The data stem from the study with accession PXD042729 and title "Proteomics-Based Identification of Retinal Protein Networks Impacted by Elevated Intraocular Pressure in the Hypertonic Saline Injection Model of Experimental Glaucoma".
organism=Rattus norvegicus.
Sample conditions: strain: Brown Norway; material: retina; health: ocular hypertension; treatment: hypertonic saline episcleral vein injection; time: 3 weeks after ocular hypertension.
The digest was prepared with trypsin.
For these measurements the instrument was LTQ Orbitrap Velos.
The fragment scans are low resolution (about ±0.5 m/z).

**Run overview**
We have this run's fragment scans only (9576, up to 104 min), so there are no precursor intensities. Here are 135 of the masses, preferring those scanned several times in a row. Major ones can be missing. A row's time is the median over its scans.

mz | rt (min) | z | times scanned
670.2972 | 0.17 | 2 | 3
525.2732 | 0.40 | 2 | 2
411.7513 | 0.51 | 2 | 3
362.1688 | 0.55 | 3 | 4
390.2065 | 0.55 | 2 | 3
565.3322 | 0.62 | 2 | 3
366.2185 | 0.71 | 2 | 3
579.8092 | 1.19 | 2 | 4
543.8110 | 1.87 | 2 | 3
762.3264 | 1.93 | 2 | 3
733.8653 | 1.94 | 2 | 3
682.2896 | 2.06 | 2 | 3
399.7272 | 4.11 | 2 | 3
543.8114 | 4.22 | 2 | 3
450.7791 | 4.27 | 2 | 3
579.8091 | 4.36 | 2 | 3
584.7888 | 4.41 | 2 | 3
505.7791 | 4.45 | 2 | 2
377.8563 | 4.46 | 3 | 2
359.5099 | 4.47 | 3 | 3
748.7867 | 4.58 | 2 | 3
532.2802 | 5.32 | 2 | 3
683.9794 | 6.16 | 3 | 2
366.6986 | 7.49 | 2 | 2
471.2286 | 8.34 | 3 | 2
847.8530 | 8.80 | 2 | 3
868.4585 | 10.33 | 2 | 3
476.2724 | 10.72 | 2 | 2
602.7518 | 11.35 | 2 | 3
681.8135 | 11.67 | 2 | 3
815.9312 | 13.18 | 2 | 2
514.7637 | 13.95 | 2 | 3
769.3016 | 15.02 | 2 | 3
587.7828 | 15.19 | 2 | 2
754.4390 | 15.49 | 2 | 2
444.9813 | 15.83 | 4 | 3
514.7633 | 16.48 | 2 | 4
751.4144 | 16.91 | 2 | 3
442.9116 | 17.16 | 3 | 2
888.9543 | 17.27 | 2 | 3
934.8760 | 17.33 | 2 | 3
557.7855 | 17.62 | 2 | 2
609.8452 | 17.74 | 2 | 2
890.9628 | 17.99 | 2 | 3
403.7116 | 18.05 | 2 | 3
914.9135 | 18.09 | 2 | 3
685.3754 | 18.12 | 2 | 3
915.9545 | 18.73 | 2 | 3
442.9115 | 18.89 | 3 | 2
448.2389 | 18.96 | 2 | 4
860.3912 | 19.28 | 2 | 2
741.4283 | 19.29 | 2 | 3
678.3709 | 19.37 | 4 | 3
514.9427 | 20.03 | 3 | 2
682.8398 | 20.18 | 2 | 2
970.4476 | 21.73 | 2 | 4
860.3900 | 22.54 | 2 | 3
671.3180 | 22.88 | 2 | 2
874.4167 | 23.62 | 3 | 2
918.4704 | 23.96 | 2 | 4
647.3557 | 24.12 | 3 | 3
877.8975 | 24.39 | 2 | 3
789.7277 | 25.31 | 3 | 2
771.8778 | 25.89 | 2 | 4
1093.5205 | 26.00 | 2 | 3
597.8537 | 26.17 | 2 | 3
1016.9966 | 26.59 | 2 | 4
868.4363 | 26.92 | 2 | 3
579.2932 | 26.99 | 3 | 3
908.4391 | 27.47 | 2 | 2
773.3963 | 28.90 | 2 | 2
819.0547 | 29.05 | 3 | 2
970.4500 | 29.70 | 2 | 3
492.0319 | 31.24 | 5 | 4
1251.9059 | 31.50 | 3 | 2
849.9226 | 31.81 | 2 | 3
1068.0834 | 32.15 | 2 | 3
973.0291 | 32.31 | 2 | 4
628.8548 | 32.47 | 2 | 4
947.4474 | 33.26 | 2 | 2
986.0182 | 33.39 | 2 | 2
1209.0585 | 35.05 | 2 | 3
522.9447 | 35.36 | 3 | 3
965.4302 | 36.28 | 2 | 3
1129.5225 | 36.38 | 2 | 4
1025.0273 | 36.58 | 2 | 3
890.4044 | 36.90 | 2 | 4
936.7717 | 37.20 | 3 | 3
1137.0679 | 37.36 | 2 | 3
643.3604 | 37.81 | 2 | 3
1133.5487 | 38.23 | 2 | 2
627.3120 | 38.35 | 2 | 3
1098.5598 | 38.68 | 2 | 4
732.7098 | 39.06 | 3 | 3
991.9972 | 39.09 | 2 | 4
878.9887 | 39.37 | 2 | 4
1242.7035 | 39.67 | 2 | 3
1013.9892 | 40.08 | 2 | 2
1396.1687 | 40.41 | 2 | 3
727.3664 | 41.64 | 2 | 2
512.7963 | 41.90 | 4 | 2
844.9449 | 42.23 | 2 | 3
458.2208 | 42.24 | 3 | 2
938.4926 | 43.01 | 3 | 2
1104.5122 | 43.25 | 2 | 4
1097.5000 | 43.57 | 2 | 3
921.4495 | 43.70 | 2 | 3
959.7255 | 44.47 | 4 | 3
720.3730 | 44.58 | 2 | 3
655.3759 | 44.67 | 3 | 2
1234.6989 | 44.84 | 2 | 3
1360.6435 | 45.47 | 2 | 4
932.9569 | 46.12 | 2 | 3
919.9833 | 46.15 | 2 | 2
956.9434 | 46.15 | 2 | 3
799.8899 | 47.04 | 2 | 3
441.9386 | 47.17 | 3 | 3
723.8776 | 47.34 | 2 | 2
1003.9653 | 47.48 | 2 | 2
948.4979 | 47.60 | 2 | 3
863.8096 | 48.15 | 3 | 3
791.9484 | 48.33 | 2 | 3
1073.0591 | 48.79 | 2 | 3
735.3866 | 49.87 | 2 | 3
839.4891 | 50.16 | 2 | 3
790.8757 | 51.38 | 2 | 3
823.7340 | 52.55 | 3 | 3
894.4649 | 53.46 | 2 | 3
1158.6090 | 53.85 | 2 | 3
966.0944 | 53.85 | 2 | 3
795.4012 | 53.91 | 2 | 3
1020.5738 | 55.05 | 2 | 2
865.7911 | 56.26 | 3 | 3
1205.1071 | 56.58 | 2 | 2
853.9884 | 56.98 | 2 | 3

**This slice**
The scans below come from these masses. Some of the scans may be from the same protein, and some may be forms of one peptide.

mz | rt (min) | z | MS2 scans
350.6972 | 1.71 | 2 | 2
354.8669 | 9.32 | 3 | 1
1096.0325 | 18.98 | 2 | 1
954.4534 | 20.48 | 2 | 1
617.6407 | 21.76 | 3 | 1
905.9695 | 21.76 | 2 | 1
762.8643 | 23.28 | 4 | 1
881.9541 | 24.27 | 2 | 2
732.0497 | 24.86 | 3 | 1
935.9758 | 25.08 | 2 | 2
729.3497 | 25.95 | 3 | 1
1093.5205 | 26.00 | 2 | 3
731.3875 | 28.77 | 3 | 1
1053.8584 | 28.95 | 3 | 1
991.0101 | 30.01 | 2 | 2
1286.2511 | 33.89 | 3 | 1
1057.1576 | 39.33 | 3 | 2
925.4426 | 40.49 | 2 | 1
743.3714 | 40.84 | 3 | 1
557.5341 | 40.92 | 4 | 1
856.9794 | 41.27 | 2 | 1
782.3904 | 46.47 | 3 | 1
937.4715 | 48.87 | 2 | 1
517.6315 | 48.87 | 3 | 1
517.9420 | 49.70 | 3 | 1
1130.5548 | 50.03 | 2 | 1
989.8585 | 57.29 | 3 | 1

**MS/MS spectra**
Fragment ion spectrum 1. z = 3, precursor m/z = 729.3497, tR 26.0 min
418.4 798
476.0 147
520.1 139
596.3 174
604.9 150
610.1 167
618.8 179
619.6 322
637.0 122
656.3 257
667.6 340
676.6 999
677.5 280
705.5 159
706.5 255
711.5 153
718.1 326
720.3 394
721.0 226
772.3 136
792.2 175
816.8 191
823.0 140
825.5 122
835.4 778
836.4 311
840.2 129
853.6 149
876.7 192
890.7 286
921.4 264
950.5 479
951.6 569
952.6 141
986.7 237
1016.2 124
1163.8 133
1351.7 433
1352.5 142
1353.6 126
Potential peptides:
1) VDQVLHTQTDVDPAEEYAR [0.90]
Source protein: Thimet oligopeptidase (Thop1, P24155)
Marked peaks:
835.4  y7
418.4  y7^2
950.5  y8
476.0  y8^2
986.7  y17^2
921.4  b8
618.8  b11^2
1351.7  b12
676.6  b12^2
610.1  b11-18^2
667.6  b12-18^2 or y5
836.4  y7 13C

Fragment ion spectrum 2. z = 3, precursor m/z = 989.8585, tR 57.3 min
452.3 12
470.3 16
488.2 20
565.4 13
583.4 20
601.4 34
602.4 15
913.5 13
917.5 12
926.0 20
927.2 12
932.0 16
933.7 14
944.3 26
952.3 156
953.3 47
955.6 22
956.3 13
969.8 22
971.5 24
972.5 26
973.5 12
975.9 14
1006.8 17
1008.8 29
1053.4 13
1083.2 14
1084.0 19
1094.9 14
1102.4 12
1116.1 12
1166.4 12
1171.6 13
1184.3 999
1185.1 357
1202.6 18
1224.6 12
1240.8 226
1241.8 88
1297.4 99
Potential peptides:
1) MENILSGNPLLNLTGPSQPQAN(+0.98)FKVKR [0.20]
2) MENILSGNPLLN(+0.98)LTGPSQPQANFKVKR [0.15]
3) MENILSGNPLLNLTGPSQPQ(+0.98)ANFKVKR [0.10]
4) MENILSGNPLLNLTGPSQ(+0.98)PQANFKVKR [0.10]
Source protein: Spliceosome-associated protein CWC15 homolog (Cwc15, Q5BJP2), if the peptide is right
Marked peaks for the first candidate:
1184.3  y22^2
1240.8  y23^2
1297.4  y24^2
601.4  b5
583.4  b5-18
602.4  b5 13C

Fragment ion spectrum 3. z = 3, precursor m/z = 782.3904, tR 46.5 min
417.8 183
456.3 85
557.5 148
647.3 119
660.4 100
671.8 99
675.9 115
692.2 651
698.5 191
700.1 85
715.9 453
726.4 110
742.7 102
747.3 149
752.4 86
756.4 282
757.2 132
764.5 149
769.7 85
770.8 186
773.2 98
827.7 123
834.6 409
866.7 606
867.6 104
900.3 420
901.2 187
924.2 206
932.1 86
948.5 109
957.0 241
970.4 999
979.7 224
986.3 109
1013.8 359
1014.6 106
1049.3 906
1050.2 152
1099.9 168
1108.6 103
Potential peptides:
1) FTASPLEEERFGFPAFSGISR [0.90]
Source protein: Biliverdin reductase A (Blvra, P46844)
Marked peaks:
834.6  y8
417.8  y8^2
671.8  y12^2
970.4  y17^2
647.3  y17^3
1013.8  y18^2
1049.3  y19^2
1099.9  y20^2
756.4  b13^2
948.5  b17-18^2

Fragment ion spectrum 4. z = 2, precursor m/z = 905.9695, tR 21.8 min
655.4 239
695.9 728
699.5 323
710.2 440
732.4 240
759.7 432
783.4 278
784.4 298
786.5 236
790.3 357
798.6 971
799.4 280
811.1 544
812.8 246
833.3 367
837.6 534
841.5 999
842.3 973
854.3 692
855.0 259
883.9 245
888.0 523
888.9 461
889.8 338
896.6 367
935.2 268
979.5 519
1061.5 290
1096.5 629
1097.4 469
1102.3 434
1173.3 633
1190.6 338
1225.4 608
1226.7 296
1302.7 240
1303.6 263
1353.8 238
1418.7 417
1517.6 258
Potential peptides:
1) SQLEEKANQKFDVFK [0.99]
Source protein: Cystatin-B (Cstb, P01041)
Marked peaks:
655.4  y5
783.4  y6
1096.5  y9
1353.8  y11
798.6  y13^2
786.5  b7
1303.6  b11
1418.7  b12
1517.6  b13
1097.4  y9 13C

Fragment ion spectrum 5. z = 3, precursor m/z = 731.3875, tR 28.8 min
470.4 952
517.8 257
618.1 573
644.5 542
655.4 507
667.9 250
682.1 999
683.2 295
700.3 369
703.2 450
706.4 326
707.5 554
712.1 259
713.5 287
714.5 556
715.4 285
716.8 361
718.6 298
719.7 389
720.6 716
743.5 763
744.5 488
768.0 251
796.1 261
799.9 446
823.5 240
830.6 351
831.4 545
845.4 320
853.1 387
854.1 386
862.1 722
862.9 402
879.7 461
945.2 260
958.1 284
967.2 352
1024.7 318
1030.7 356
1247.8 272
Potential peptides:
1) TGKEIKDYVEAQSGTDPLLK [0.90]
Source protein: Guanine nucleotide-binding protein subunit gamma (Gngt2, A6HIB3)
Marked peaks:
470.4  y4
743.5  y7
830.6  y8
517.8  b9^2
618.1  b11^2
682.1  b12^2
862.1  b16^2
967.2  b18^2
823.5  y15-18^2
958.1  b18-18^2

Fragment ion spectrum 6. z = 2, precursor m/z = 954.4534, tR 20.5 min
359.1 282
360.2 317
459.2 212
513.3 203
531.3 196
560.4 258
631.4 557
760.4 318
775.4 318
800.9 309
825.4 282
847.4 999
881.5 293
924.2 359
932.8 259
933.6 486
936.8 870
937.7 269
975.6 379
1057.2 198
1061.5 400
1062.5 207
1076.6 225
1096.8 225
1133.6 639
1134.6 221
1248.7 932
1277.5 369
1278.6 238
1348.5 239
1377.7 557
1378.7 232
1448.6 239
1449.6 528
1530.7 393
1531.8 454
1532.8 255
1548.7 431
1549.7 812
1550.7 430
Potential peptides:
1) C(+57.02)VVTAEDGTQSEATVNVK [0.99]
Source protein: Neural cell adhesion molecule 1 (Ncam1, P13596)
Marked peaks:
360.2  y3
459.2  y4
560.4  y5
631.4  y6
760.4  y7
847.4  y8
975.6  y9
1076.6  y10
1133.6  y11
1248.7  y12
1377.7  y13
1448.6  y14
1549.7  y15
825.4  y16^2
359.1  b3
531.3  b5
775.4  b7
1061.5  b10
1277.5  b12
1348.5  b13
1449.6  b14
1548.7  b15
513.3  b5-18
1530.7  b15-18
1062.5  b10 13C
1134.6  y11 13C
1278.6  b12 13C
1378.7  y13 13C
1550.7  y15 13C

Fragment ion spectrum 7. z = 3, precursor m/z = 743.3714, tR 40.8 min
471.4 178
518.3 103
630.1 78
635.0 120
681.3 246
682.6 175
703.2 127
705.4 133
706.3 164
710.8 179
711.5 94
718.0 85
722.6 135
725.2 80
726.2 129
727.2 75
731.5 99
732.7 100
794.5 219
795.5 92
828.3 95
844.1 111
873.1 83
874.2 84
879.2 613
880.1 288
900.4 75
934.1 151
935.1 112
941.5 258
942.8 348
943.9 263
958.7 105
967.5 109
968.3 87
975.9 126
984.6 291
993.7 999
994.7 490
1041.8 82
Potential peptides:
1) LKTQPTDEEMLFIYSHFK via the M+1 peak [0.40]
2) LKTQ(+0.98)PTDEEMLFIYSHFK [0.35]
Source protein: Acyl-CoA-binding protein (Dbi, P11030), if the peptide is right
Marked peaks for the first candidate:
518.3  y4
681.3  y5
794.5  y6
941.5  y7
722.6  y11^2
879.2  y14^2
942.8  y15^2
993.7  y16^2
967.5  b16^2
635.0  b11-18^2
958.7  b16-18^2
471.4  b4 or y7^2
795.5  y6 13C

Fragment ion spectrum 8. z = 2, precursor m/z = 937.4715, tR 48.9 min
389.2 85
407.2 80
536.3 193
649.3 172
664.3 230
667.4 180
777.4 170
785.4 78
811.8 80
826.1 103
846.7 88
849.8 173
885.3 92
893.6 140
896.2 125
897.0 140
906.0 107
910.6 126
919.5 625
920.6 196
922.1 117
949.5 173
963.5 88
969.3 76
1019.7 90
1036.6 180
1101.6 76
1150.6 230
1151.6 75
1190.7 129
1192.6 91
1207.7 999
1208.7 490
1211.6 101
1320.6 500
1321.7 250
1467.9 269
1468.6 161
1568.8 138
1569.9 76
Potential peptides:
1) M(+15.99)SATFIGNSTAIQELFK [0.40]
2) MSSTFIGNSTAIQELFK [0.35]
3) M(+15.99)ASTFIGNSTAIQELFK [0.25]
Source protein: Tubulin beta-2A chain (Tubb2a, P85108) (or a close relative), if the peptide is right
Marked peaks for the first candidate:
664.3  y5
777.4  y6
949.5  y8
1036.6  y9
1150.6  y10
1207.7  y11
1320.6  y12
1467.9  y13
1568.8  y14
785.4  y14^2
667.4  b6
649.3  b6-18
1192.6  b12-18
389.2  b4-18 or y3-18
407.2  y3 or b4
536.3  y4 or b5-18
1151.6  y10 13C
1208.7  y11 13C
1321.7  y12 13C
1569.9  y14 13C

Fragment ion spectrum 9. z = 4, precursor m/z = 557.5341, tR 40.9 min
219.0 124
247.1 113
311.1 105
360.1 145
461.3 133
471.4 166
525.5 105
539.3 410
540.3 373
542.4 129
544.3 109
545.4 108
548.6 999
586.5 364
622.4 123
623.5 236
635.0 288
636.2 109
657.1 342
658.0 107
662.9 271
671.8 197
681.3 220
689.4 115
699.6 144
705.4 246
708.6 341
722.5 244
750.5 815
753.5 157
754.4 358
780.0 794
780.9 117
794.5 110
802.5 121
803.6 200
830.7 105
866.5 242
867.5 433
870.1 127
Potential peptides:
1) LKTQPTDEEMLFIYSHFK [0.99]
Source protein: Acyl-CoA-binding protein (Dbi, P11030)
Marked peaks:
681.3  y5
794.5  y6
722.5  y11^2
780.0  y12^2
830.7  y13^2
586.5  y14^3
662.9  y16^3
635.0  b11-18^2
708.6  b12-18^2
471.4  b4 or y7^2

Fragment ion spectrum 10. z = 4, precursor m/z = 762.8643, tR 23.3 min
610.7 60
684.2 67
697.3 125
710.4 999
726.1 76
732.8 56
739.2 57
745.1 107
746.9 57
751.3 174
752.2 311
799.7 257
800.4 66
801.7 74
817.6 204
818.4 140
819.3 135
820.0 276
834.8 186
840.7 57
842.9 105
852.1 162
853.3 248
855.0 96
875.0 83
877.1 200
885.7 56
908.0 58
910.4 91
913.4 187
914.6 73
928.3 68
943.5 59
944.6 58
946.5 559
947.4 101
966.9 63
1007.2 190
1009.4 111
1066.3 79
Potential peptides: unidentified

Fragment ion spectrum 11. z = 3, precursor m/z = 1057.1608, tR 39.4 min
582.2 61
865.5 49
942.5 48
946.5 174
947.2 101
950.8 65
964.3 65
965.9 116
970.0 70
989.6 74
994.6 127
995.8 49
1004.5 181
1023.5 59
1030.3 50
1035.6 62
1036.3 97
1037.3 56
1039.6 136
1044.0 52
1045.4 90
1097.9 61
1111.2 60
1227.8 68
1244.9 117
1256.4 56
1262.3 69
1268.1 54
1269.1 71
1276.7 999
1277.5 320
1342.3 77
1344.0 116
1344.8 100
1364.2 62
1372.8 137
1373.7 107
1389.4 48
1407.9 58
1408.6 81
Potential peptides:
1) STSGPGMPM(+15.99)NWPQFEEWNPDLPHTAAKK [0.55]
Source protein: Protein kinase C and casein kinase substrate in neurons protein 1 (Pacsin1, Q9Z0W5), if the peptide is right
Marked peaks:
865.5  y8
1004.5  y17^2
1276.7  y21^2
1342.3  y22^2
946.5  y24^3
994.6  y26^3
947.2  y16-18^2

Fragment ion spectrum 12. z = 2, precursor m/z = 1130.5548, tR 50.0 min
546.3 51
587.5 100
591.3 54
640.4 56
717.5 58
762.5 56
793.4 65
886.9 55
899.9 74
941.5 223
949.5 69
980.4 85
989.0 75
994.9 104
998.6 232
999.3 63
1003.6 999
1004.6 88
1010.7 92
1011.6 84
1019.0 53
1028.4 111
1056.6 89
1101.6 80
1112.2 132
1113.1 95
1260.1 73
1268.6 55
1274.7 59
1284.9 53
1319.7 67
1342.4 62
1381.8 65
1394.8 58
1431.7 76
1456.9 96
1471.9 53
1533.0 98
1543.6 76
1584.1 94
Potential peptides:
1) AASNIIFSN(+0.98)GDLDPWAGGGIQR [0.70]
Source protein: Dipeptidyl peptidase 2 (Dpp7, Q9EPB1), if the peptide is right
Marked peaks:
587.5  y6
941.5  y9
1056.6  y10
1284.9  y12
1456.9  y14
1543.6  y15
717.5  b7
1319.7  b13
640.4  y7-18

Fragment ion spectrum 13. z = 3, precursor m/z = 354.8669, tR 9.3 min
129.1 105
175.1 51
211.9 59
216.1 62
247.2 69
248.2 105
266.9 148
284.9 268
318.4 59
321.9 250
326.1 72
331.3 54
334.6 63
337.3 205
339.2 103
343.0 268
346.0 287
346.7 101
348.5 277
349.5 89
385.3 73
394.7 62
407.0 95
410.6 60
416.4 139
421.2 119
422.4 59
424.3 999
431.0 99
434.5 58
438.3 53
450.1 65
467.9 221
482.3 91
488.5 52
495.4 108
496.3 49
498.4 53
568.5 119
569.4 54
Potential peptides:
1) SKAAHFVFR [0.98]
Source protein: Neural cell adhesion molecule 1 (Ncam1, P13596)
Marked peaks:
175.1  y1
421.2  y3
568.5  y4
284.9  y4^2
424.3  y7^2
488.5  y8^2
216.1  b2
495.4  b5
248.2  b5^2
321.9  b6^2
496.3  b5 13C
569.4  y4 13C

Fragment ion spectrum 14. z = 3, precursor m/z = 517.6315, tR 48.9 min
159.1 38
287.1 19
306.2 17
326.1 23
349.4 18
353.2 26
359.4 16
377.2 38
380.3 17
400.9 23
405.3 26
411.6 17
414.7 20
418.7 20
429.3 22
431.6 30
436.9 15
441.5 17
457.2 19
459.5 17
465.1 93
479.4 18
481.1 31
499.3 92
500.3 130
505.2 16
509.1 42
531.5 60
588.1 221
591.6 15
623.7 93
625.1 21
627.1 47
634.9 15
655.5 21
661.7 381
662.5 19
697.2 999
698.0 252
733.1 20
Potential peptides:
1) SAAFLNLIGFVSRR [0.90]
Source protein: Biliverdin reductase A (Blvra, P46844)
Marked peaks:
531.5  y9^2
588.1  y10^2
661.7  y11^2
697.2  y12^2
465.1  y12^3
159.1  b2
377.2  b4
499.3  y4-18
500.3  y4-17

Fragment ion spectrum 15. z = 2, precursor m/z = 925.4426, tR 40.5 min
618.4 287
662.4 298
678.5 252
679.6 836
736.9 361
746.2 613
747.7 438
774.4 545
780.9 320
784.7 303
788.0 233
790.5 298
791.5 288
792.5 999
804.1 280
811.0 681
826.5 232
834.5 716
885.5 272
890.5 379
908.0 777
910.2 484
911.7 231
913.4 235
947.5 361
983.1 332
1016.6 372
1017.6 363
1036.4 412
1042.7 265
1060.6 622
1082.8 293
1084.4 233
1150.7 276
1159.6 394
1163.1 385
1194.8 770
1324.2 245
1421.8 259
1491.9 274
Potential peptides:
1) TEEPSFVLLDTDAAGER [0.90]
Source protein: Retinal guanylyl cyclase 1 (Gucy2e, P51840)
Marked peaks:
618.4  y6
834.5  y8
947.5  y9
1060.6  y10
1159.6  y11
746.2  y14^2
790.5  b7
1016.6  b9
885.5  b8-18

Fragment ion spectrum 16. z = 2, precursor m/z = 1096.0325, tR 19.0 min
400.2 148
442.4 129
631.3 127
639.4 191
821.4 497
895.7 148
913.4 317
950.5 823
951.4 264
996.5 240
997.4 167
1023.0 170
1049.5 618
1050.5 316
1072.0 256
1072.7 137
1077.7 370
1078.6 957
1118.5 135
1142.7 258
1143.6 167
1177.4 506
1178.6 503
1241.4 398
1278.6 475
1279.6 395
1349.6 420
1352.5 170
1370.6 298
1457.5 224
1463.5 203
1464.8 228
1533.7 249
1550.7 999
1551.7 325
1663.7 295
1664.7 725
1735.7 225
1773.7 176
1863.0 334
Potential peptides:
1) KAEGAALSNATGAVESTSQAGDR [0.99]
Source protein: Protein kinase C and casein kinase substrate in neurons protein 1 (Pacsin1, Q9Z0W5)
Marked peaks:
821.4  y8
950.5  y9
1049.5  y10
1177.4  y12
1278.6  y13
1349.6  y14
1463.5  y15
1550.7  y16
1663.7  y17
1863.0  y20
913.4  b10
1142.7  b13
1241.4  b14
1370.6  b15
1457.5  b16
1773.7  b19
400.2  y4-18
1533.7  y16-17
1023.0  y22-18^2
1352.5  b15-18
996.5  b11-18 or y21^2
951.4  y9 13C
1050.5  y10 13C
1143.6  b13 13C
1279.6  y13 13C
1551.7  y16 13C

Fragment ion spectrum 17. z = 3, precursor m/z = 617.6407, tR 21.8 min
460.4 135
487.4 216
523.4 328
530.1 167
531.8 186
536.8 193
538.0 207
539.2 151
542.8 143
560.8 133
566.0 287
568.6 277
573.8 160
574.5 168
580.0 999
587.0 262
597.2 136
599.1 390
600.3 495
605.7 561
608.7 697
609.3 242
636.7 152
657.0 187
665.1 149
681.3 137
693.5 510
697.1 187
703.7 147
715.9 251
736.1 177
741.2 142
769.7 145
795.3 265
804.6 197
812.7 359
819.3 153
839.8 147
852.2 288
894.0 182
Potential peptides:
1) KPEEYIGQNVGLSTC(+57.02)R [0.90]
Source protein: NmrA-like family domain-containing protein 1 (Fragments) (Nmral1, P86172)
Marked peaks:
523.4  y4
693.5  y6
580.0  b10^2
608.7  b11^2
665.1  b12^2

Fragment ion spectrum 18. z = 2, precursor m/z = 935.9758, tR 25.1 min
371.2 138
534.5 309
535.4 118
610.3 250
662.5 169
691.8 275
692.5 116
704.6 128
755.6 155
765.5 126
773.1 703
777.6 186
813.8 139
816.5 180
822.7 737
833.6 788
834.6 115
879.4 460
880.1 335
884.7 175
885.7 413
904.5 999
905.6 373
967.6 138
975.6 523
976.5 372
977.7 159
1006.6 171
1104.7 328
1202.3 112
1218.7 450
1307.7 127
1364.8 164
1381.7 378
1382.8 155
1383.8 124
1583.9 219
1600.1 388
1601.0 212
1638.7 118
Potential peptides:
1) INVYYNEAAGNKYVPR [0.99]
Source protein: Tubulin beta-2A chain (Tubb2a, P85108)
Marked peaks:
371.2  y3
534.5  y4
662.5  y5
833.6  y7
904.5  y8
975.6  y9
1104.7  y10
1218.7  y11
1381.7  y12
691.8  y12^2
773.1  y13^2
822.7  y14^2
967.6  b8
1600.1  b14
816.5  y7-17
1364.8  y12-17
879.4  b7-17 or y15^2
535.4  y4 13C
834.6  y7 13C
905.6  y8 13C
976.5  y9 13C
1382.8  y12 13C
1601.0  b14 13C

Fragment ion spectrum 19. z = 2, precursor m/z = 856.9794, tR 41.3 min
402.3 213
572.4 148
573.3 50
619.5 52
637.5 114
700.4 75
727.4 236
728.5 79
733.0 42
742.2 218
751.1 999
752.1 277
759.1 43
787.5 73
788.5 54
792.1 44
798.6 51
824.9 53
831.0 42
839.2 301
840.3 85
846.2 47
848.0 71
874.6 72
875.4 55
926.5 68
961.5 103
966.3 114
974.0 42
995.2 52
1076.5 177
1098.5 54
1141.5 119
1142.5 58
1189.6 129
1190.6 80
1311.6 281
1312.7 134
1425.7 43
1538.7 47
Potential peptides:
1) VLPTLLDSSSQGINLR [0.99]
Source protein: P-type phospholipid transporter (Abca4, A6HVF7)
Marked peaks:
402.3  y3
572.4  y5
700.4  y6
787.5  y7
874.6  y8
961.5  y9
1076.5  y10
1189.6  y11
751.1  y14^2
637.5  b6
839.2  b8
926.5  b9
1141.5  b11
1311.6  b13
1425.7  b14
1538.7  b15
619.5  b6-18
848.0  parent-18^2
573.3  y5 13C
840.3  b8 13C
1142.5  b11 13C
1190.6  y11 13C
1312.7  b13 13C

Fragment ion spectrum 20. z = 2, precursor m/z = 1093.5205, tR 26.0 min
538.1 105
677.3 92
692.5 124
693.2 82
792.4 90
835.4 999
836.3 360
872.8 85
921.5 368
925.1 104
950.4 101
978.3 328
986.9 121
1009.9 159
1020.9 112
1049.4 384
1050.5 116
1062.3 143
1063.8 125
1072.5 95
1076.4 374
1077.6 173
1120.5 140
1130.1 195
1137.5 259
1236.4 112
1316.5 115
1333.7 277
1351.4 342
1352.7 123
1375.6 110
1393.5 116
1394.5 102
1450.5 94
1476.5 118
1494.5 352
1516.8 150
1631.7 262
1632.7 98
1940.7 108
Same neutral mass as scan 1, at another charge and at about the same time. Recurring here: that scan's b8, b12, y7, y8 and y17^2.
Potential peptides:
1) VDQVLHTQTDVDPAEEYAR [0.99]
Source protein: Thimet oligopeptidase (Thop1, P24155)
Marked peaks:
835.4  y7
950.4  y8
1049.4  y9
1393.5  y12
1494.5  y13
1631.7  y14
872.8  y15^2
986.9  y17^2
692.5  b6
921.5  b8
1137.5  b10
1236.4  b11
1351.4  b12
1940.7  b17
1375.6  y12-18
1476.5  y13-18
1120.5  b10-17
1333.7  b12-18
538.1  y4 or b5-17
836.3  y7 13C
1050.5  y9 13C
1394.5  y12 13C
1632.7  y14 13C

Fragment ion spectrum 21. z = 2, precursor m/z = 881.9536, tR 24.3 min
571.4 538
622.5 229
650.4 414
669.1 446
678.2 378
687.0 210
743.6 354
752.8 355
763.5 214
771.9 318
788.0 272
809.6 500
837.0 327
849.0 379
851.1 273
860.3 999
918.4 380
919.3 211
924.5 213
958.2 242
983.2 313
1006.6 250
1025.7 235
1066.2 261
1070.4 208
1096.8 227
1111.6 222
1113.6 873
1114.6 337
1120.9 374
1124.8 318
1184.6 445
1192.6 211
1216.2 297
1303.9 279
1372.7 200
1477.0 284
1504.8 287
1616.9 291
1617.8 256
Potential peptides:
1) TSILRPGGSEDASTMLK [0.90]
Source protein: Thimet oligopeptidase (Thop1, P24155)
Marked peaks:
650.4  y6
1192.6  y12
788.0  y15^2
571.4  b5
1113.6  b11
1184.6  b12
1372.7  b14
687.0  b14^2
1616.9  b16
1114.6  b11 13C
1617.8  b16 13C

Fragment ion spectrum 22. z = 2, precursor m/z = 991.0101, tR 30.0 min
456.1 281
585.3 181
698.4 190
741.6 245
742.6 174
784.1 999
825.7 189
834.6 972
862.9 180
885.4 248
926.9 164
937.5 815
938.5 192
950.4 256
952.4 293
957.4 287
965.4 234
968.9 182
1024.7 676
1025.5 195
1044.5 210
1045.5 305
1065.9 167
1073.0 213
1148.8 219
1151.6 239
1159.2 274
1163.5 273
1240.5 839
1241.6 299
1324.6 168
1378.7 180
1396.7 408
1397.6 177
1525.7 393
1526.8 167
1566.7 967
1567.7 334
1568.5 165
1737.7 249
Potential peptides:
1) TLVTPASASESPAALEPDPK [0.90]
Source protein: Receptor expression-enhancing protein 6 (Reep6, Q5XI60)
Marked peaks:
456.1  y4
585.3  y5
698.4  y6
937.5  y9
1024.7  y10
1240.5  y12
1566.7  y16
784.1  y16^2
834.6  y17^2
741.6  b8
957.4  b10
1044.5  b11
1396.7  b15
1525.7  b16
1737.7  b18
1378.7  b15-18
938.5  y9 13C
1025.5  y10 13C
1241.6  y12 13C
1397.6  b15 13C
1526.8  b16 13C
1567.7  y16 13C

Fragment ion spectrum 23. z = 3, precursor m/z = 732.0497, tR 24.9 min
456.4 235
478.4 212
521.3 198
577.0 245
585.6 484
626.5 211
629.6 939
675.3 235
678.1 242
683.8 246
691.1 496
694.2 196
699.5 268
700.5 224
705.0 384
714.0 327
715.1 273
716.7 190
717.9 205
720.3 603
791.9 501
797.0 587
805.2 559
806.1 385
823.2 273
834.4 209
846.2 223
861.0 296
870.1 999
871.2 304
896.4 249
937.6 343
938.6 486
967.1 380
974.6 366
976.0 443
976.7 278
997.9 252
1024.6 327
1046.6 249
Relative to scan 22, this peptide measures about 213.12 Da heavier. The peaks in common include scan 22's y4, y9, y10 and y17^2.
Potential peptides:
1) GRTLVTPASASESPAALEPDPK [0.90]
Source protein: Receptor expression-enhancing protein 6 (Reep6, Q5XI60)
Marked peaks:
456.4  y4
937.6  y9
1024.6  y10
834.4  y17^2
521.3  b11^2
629.6  b13^2
678.1  b14^2
870.1  b18^2
976.0  b20^2

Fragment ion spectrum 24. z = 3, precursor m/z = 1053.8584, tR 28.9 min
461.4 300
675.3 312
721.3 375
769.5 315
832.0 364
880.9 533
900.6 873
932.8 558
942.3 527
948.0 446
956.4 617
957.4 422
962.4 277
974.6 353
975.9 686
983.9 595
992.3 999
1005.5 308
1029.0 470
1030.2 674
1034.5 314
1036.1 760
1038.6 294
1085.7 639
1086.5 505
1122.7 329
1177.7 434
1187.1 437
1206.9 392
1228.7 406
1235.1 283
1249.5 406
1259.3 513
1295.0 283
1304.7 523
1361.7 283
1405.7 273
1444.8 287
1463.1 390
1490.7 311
Potential peptides:
1) AFTGEGQKLGSTAPQVLNTSSPAQQAENEAK [0.90]
Source protein: NSFL1 cofactor p47 (Nsfl1c, O35987)
Marked peaks:
461.4  y4
1085.7  y10
956.4  y18^2
992.3  y19^2
1235.1  y24^2
932.8  b9
1177.7  b12
900.6  b18^2
1086.5  y10 13C

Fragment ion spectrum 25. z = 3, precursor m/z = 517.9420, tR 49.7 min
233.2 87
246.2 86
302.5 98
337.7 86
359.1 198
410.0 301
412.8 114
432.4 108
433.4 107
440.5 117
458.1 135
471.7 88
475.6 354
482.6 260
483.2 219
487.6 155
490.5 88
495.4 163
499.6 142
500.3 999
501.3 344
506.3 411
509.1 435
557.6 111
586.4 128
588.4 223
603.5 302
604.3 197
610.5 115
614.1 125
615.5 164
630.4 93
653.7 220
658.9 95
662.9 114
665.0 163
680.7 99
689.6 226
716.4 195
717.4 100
Potential peptides:
1) TSQTVATFLDELAR [0.90]
Source protein: Thimet oligopeptidase (Thop1, P24155)
Marked peaks:
246.2  y2
603.5  y5
302.5  y5^2
716.4  y6
432.4  y7^2
588.4  b6
475.6  b9^2
586.4  y5-17
500.3  b5-17
410.0  b8-18^2
689.6  b13^2 or b7
501.3  b5-17 13C
717.4  y6 13C

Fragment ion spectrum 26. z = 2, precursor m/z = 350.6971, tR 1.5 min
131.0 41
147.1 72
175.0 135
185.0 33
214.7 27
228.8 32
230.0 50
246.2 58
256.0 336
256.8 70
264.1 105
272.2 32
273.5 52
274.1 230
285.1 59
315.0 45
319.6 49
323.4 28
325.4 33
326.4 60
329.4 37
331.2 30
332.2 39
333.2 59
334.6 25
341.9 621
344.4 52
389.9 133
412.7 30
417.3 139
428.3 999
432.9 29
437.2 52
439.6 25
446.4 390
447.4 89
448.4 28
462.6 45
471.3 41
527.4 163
Potential peptides: unidentified

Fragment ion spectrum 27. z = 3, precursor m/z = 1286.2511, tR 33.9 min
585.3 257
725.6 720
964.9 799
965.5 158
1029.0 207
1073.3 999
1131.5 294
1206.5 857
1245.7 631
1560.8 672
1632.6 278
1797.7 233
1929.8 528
Potential peptides:
1) KEGLHEEDGSSEFQINQQVLAC(+57.02)WSDC(+57.02)RFYPAR [0.60]
Source protein: PHD finger protein 20 (Phf20, D3ZQB7), if the peptide is right
Marked peaks:
1206.5  y19^2
585.3  b11^2
964.9  b17^2
1029.0  y16^2 or b18^2
1797.7  b30-18^2 or b30-17^2

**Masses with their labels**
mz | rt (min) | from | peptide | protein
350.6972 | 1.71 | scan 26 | not assigned | -
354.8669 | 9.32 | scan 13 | SKAAHFVFR | Ncam1
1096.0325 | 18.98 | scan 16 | KAEGAALSNATGAVESTSQAGDR | Pacsin1
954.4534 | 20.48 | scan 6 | C(+57.02)VVTAEDGTQSEATVNVK | Ncam1
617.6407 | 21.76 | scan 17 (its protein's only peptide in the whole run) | KPEEYIGQNVGLSTC(+57.02)R | Nmral1 (rests on one peptide)
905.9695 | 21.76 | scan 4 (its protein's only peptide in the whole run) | SQLEEKANQKFDVFK | Cstb (rests on one peptide)
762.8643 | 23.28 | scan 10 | not assigned | -
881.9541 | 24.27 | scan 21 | TSILRPGGSEDASTMLK | Thop1
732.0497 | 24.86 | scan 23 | GRTLVTPASASESPAALEPDPK | Reep6
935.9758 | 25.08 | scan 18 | INVYYNEAAGNKYVPR | Tubb2a
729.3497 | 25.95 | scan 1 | VDQVLHTQTDVDPAEEYAR | Thop1
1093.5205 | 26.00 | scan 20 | VDQVLHTQTDVDPAEEYAR | Thop1
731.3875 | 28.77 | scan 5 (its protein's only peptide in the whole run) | TGKEIKDYVEAQSGTDPLLK | Gngt2 (rests on one peptide)
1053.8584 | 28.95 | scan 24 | AFTGEGQKLGSTAPQVLNTSSPAQQAENEAK | Nsfl1c
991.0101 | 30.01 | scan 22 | TLVTPASASESPAALEPDPK | Reep6
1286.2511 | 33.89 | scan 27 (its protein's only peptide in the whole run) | KEGLHEEDGSSEFQINQQVLAC(+57.02)WSDC(+57.02)RFYPAR (uncertain) | Phf20, if the peptide is right (rests on one peptide)
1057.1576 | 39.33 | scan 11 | STSGPGMPM(+15.99)NWPQFEEWNPDLPHTAAKK (uncertain) | Pacsin1, if the peptide is right
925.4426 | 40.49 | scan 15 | TEEPSFVLLDTDAAGER | Gucy2e
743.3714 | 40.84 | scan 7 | LKTQPTDEEMLFIYSHFK via the M+1 peak (only a guess) | Dbi, if the peptide is right
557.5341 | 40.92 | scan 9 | LKTQPTDEEMLFIYSHFK | Dbi
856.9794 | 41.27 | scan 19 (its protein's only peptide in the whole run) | VLPTLLDSSSQGINLR | Abca4 (rests on one peptide)
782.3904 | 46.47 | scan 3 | FTASPLEEERFGFPAFSGISR | Blvra
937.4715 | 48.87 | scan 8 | M(+15.99)SATFIGNSTAIQELFK (only a guess) | Tubb2a (or a close relative), if the peptide is right
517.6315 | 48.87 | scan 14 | SAAFLNLIGFVSRR | Blvra
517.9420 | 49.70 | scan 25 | TSQTVATFLDELAR | Thop1
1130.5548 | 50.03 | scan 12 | AASNIIFSN(+0.98)GDLDPWAGGGIQR (uncertain) | Dpp7, if the peptide is right
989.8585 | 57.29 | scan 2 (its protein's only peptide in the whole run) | MENILSGNPLLNLTGPSQPQAN(+0.98)FKVKR (only a guess) | Cwc15, if the peptide is right (rests on one peptide)

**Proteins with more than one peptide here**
- Scans 1, 20, 21 and 25: 3 peptides of Thimet oligopeptidase (Thop1, P24155). These scans cover residues 287-300, 560-578 and 643-659 of its 687 residues.
- Scans 3 and 14: 2 peptides of Biliverdin reductase A (Blvra, P46844). These scans cover residues 32-45 and 151-171 of its 295 residues.
- Scans 6 and 13: 2 peptides of Neural cell adhesion molecule 1 (Ncam1, P13596). These scans cover residues 96-113 and 693-701 of its 858 residues.
- Scans 22 and 23: 2 peptides of Receptor expression-enhancing protein 6 (Reep6, Q5XI60). These scans cover residues 180-201 of its 211 residues.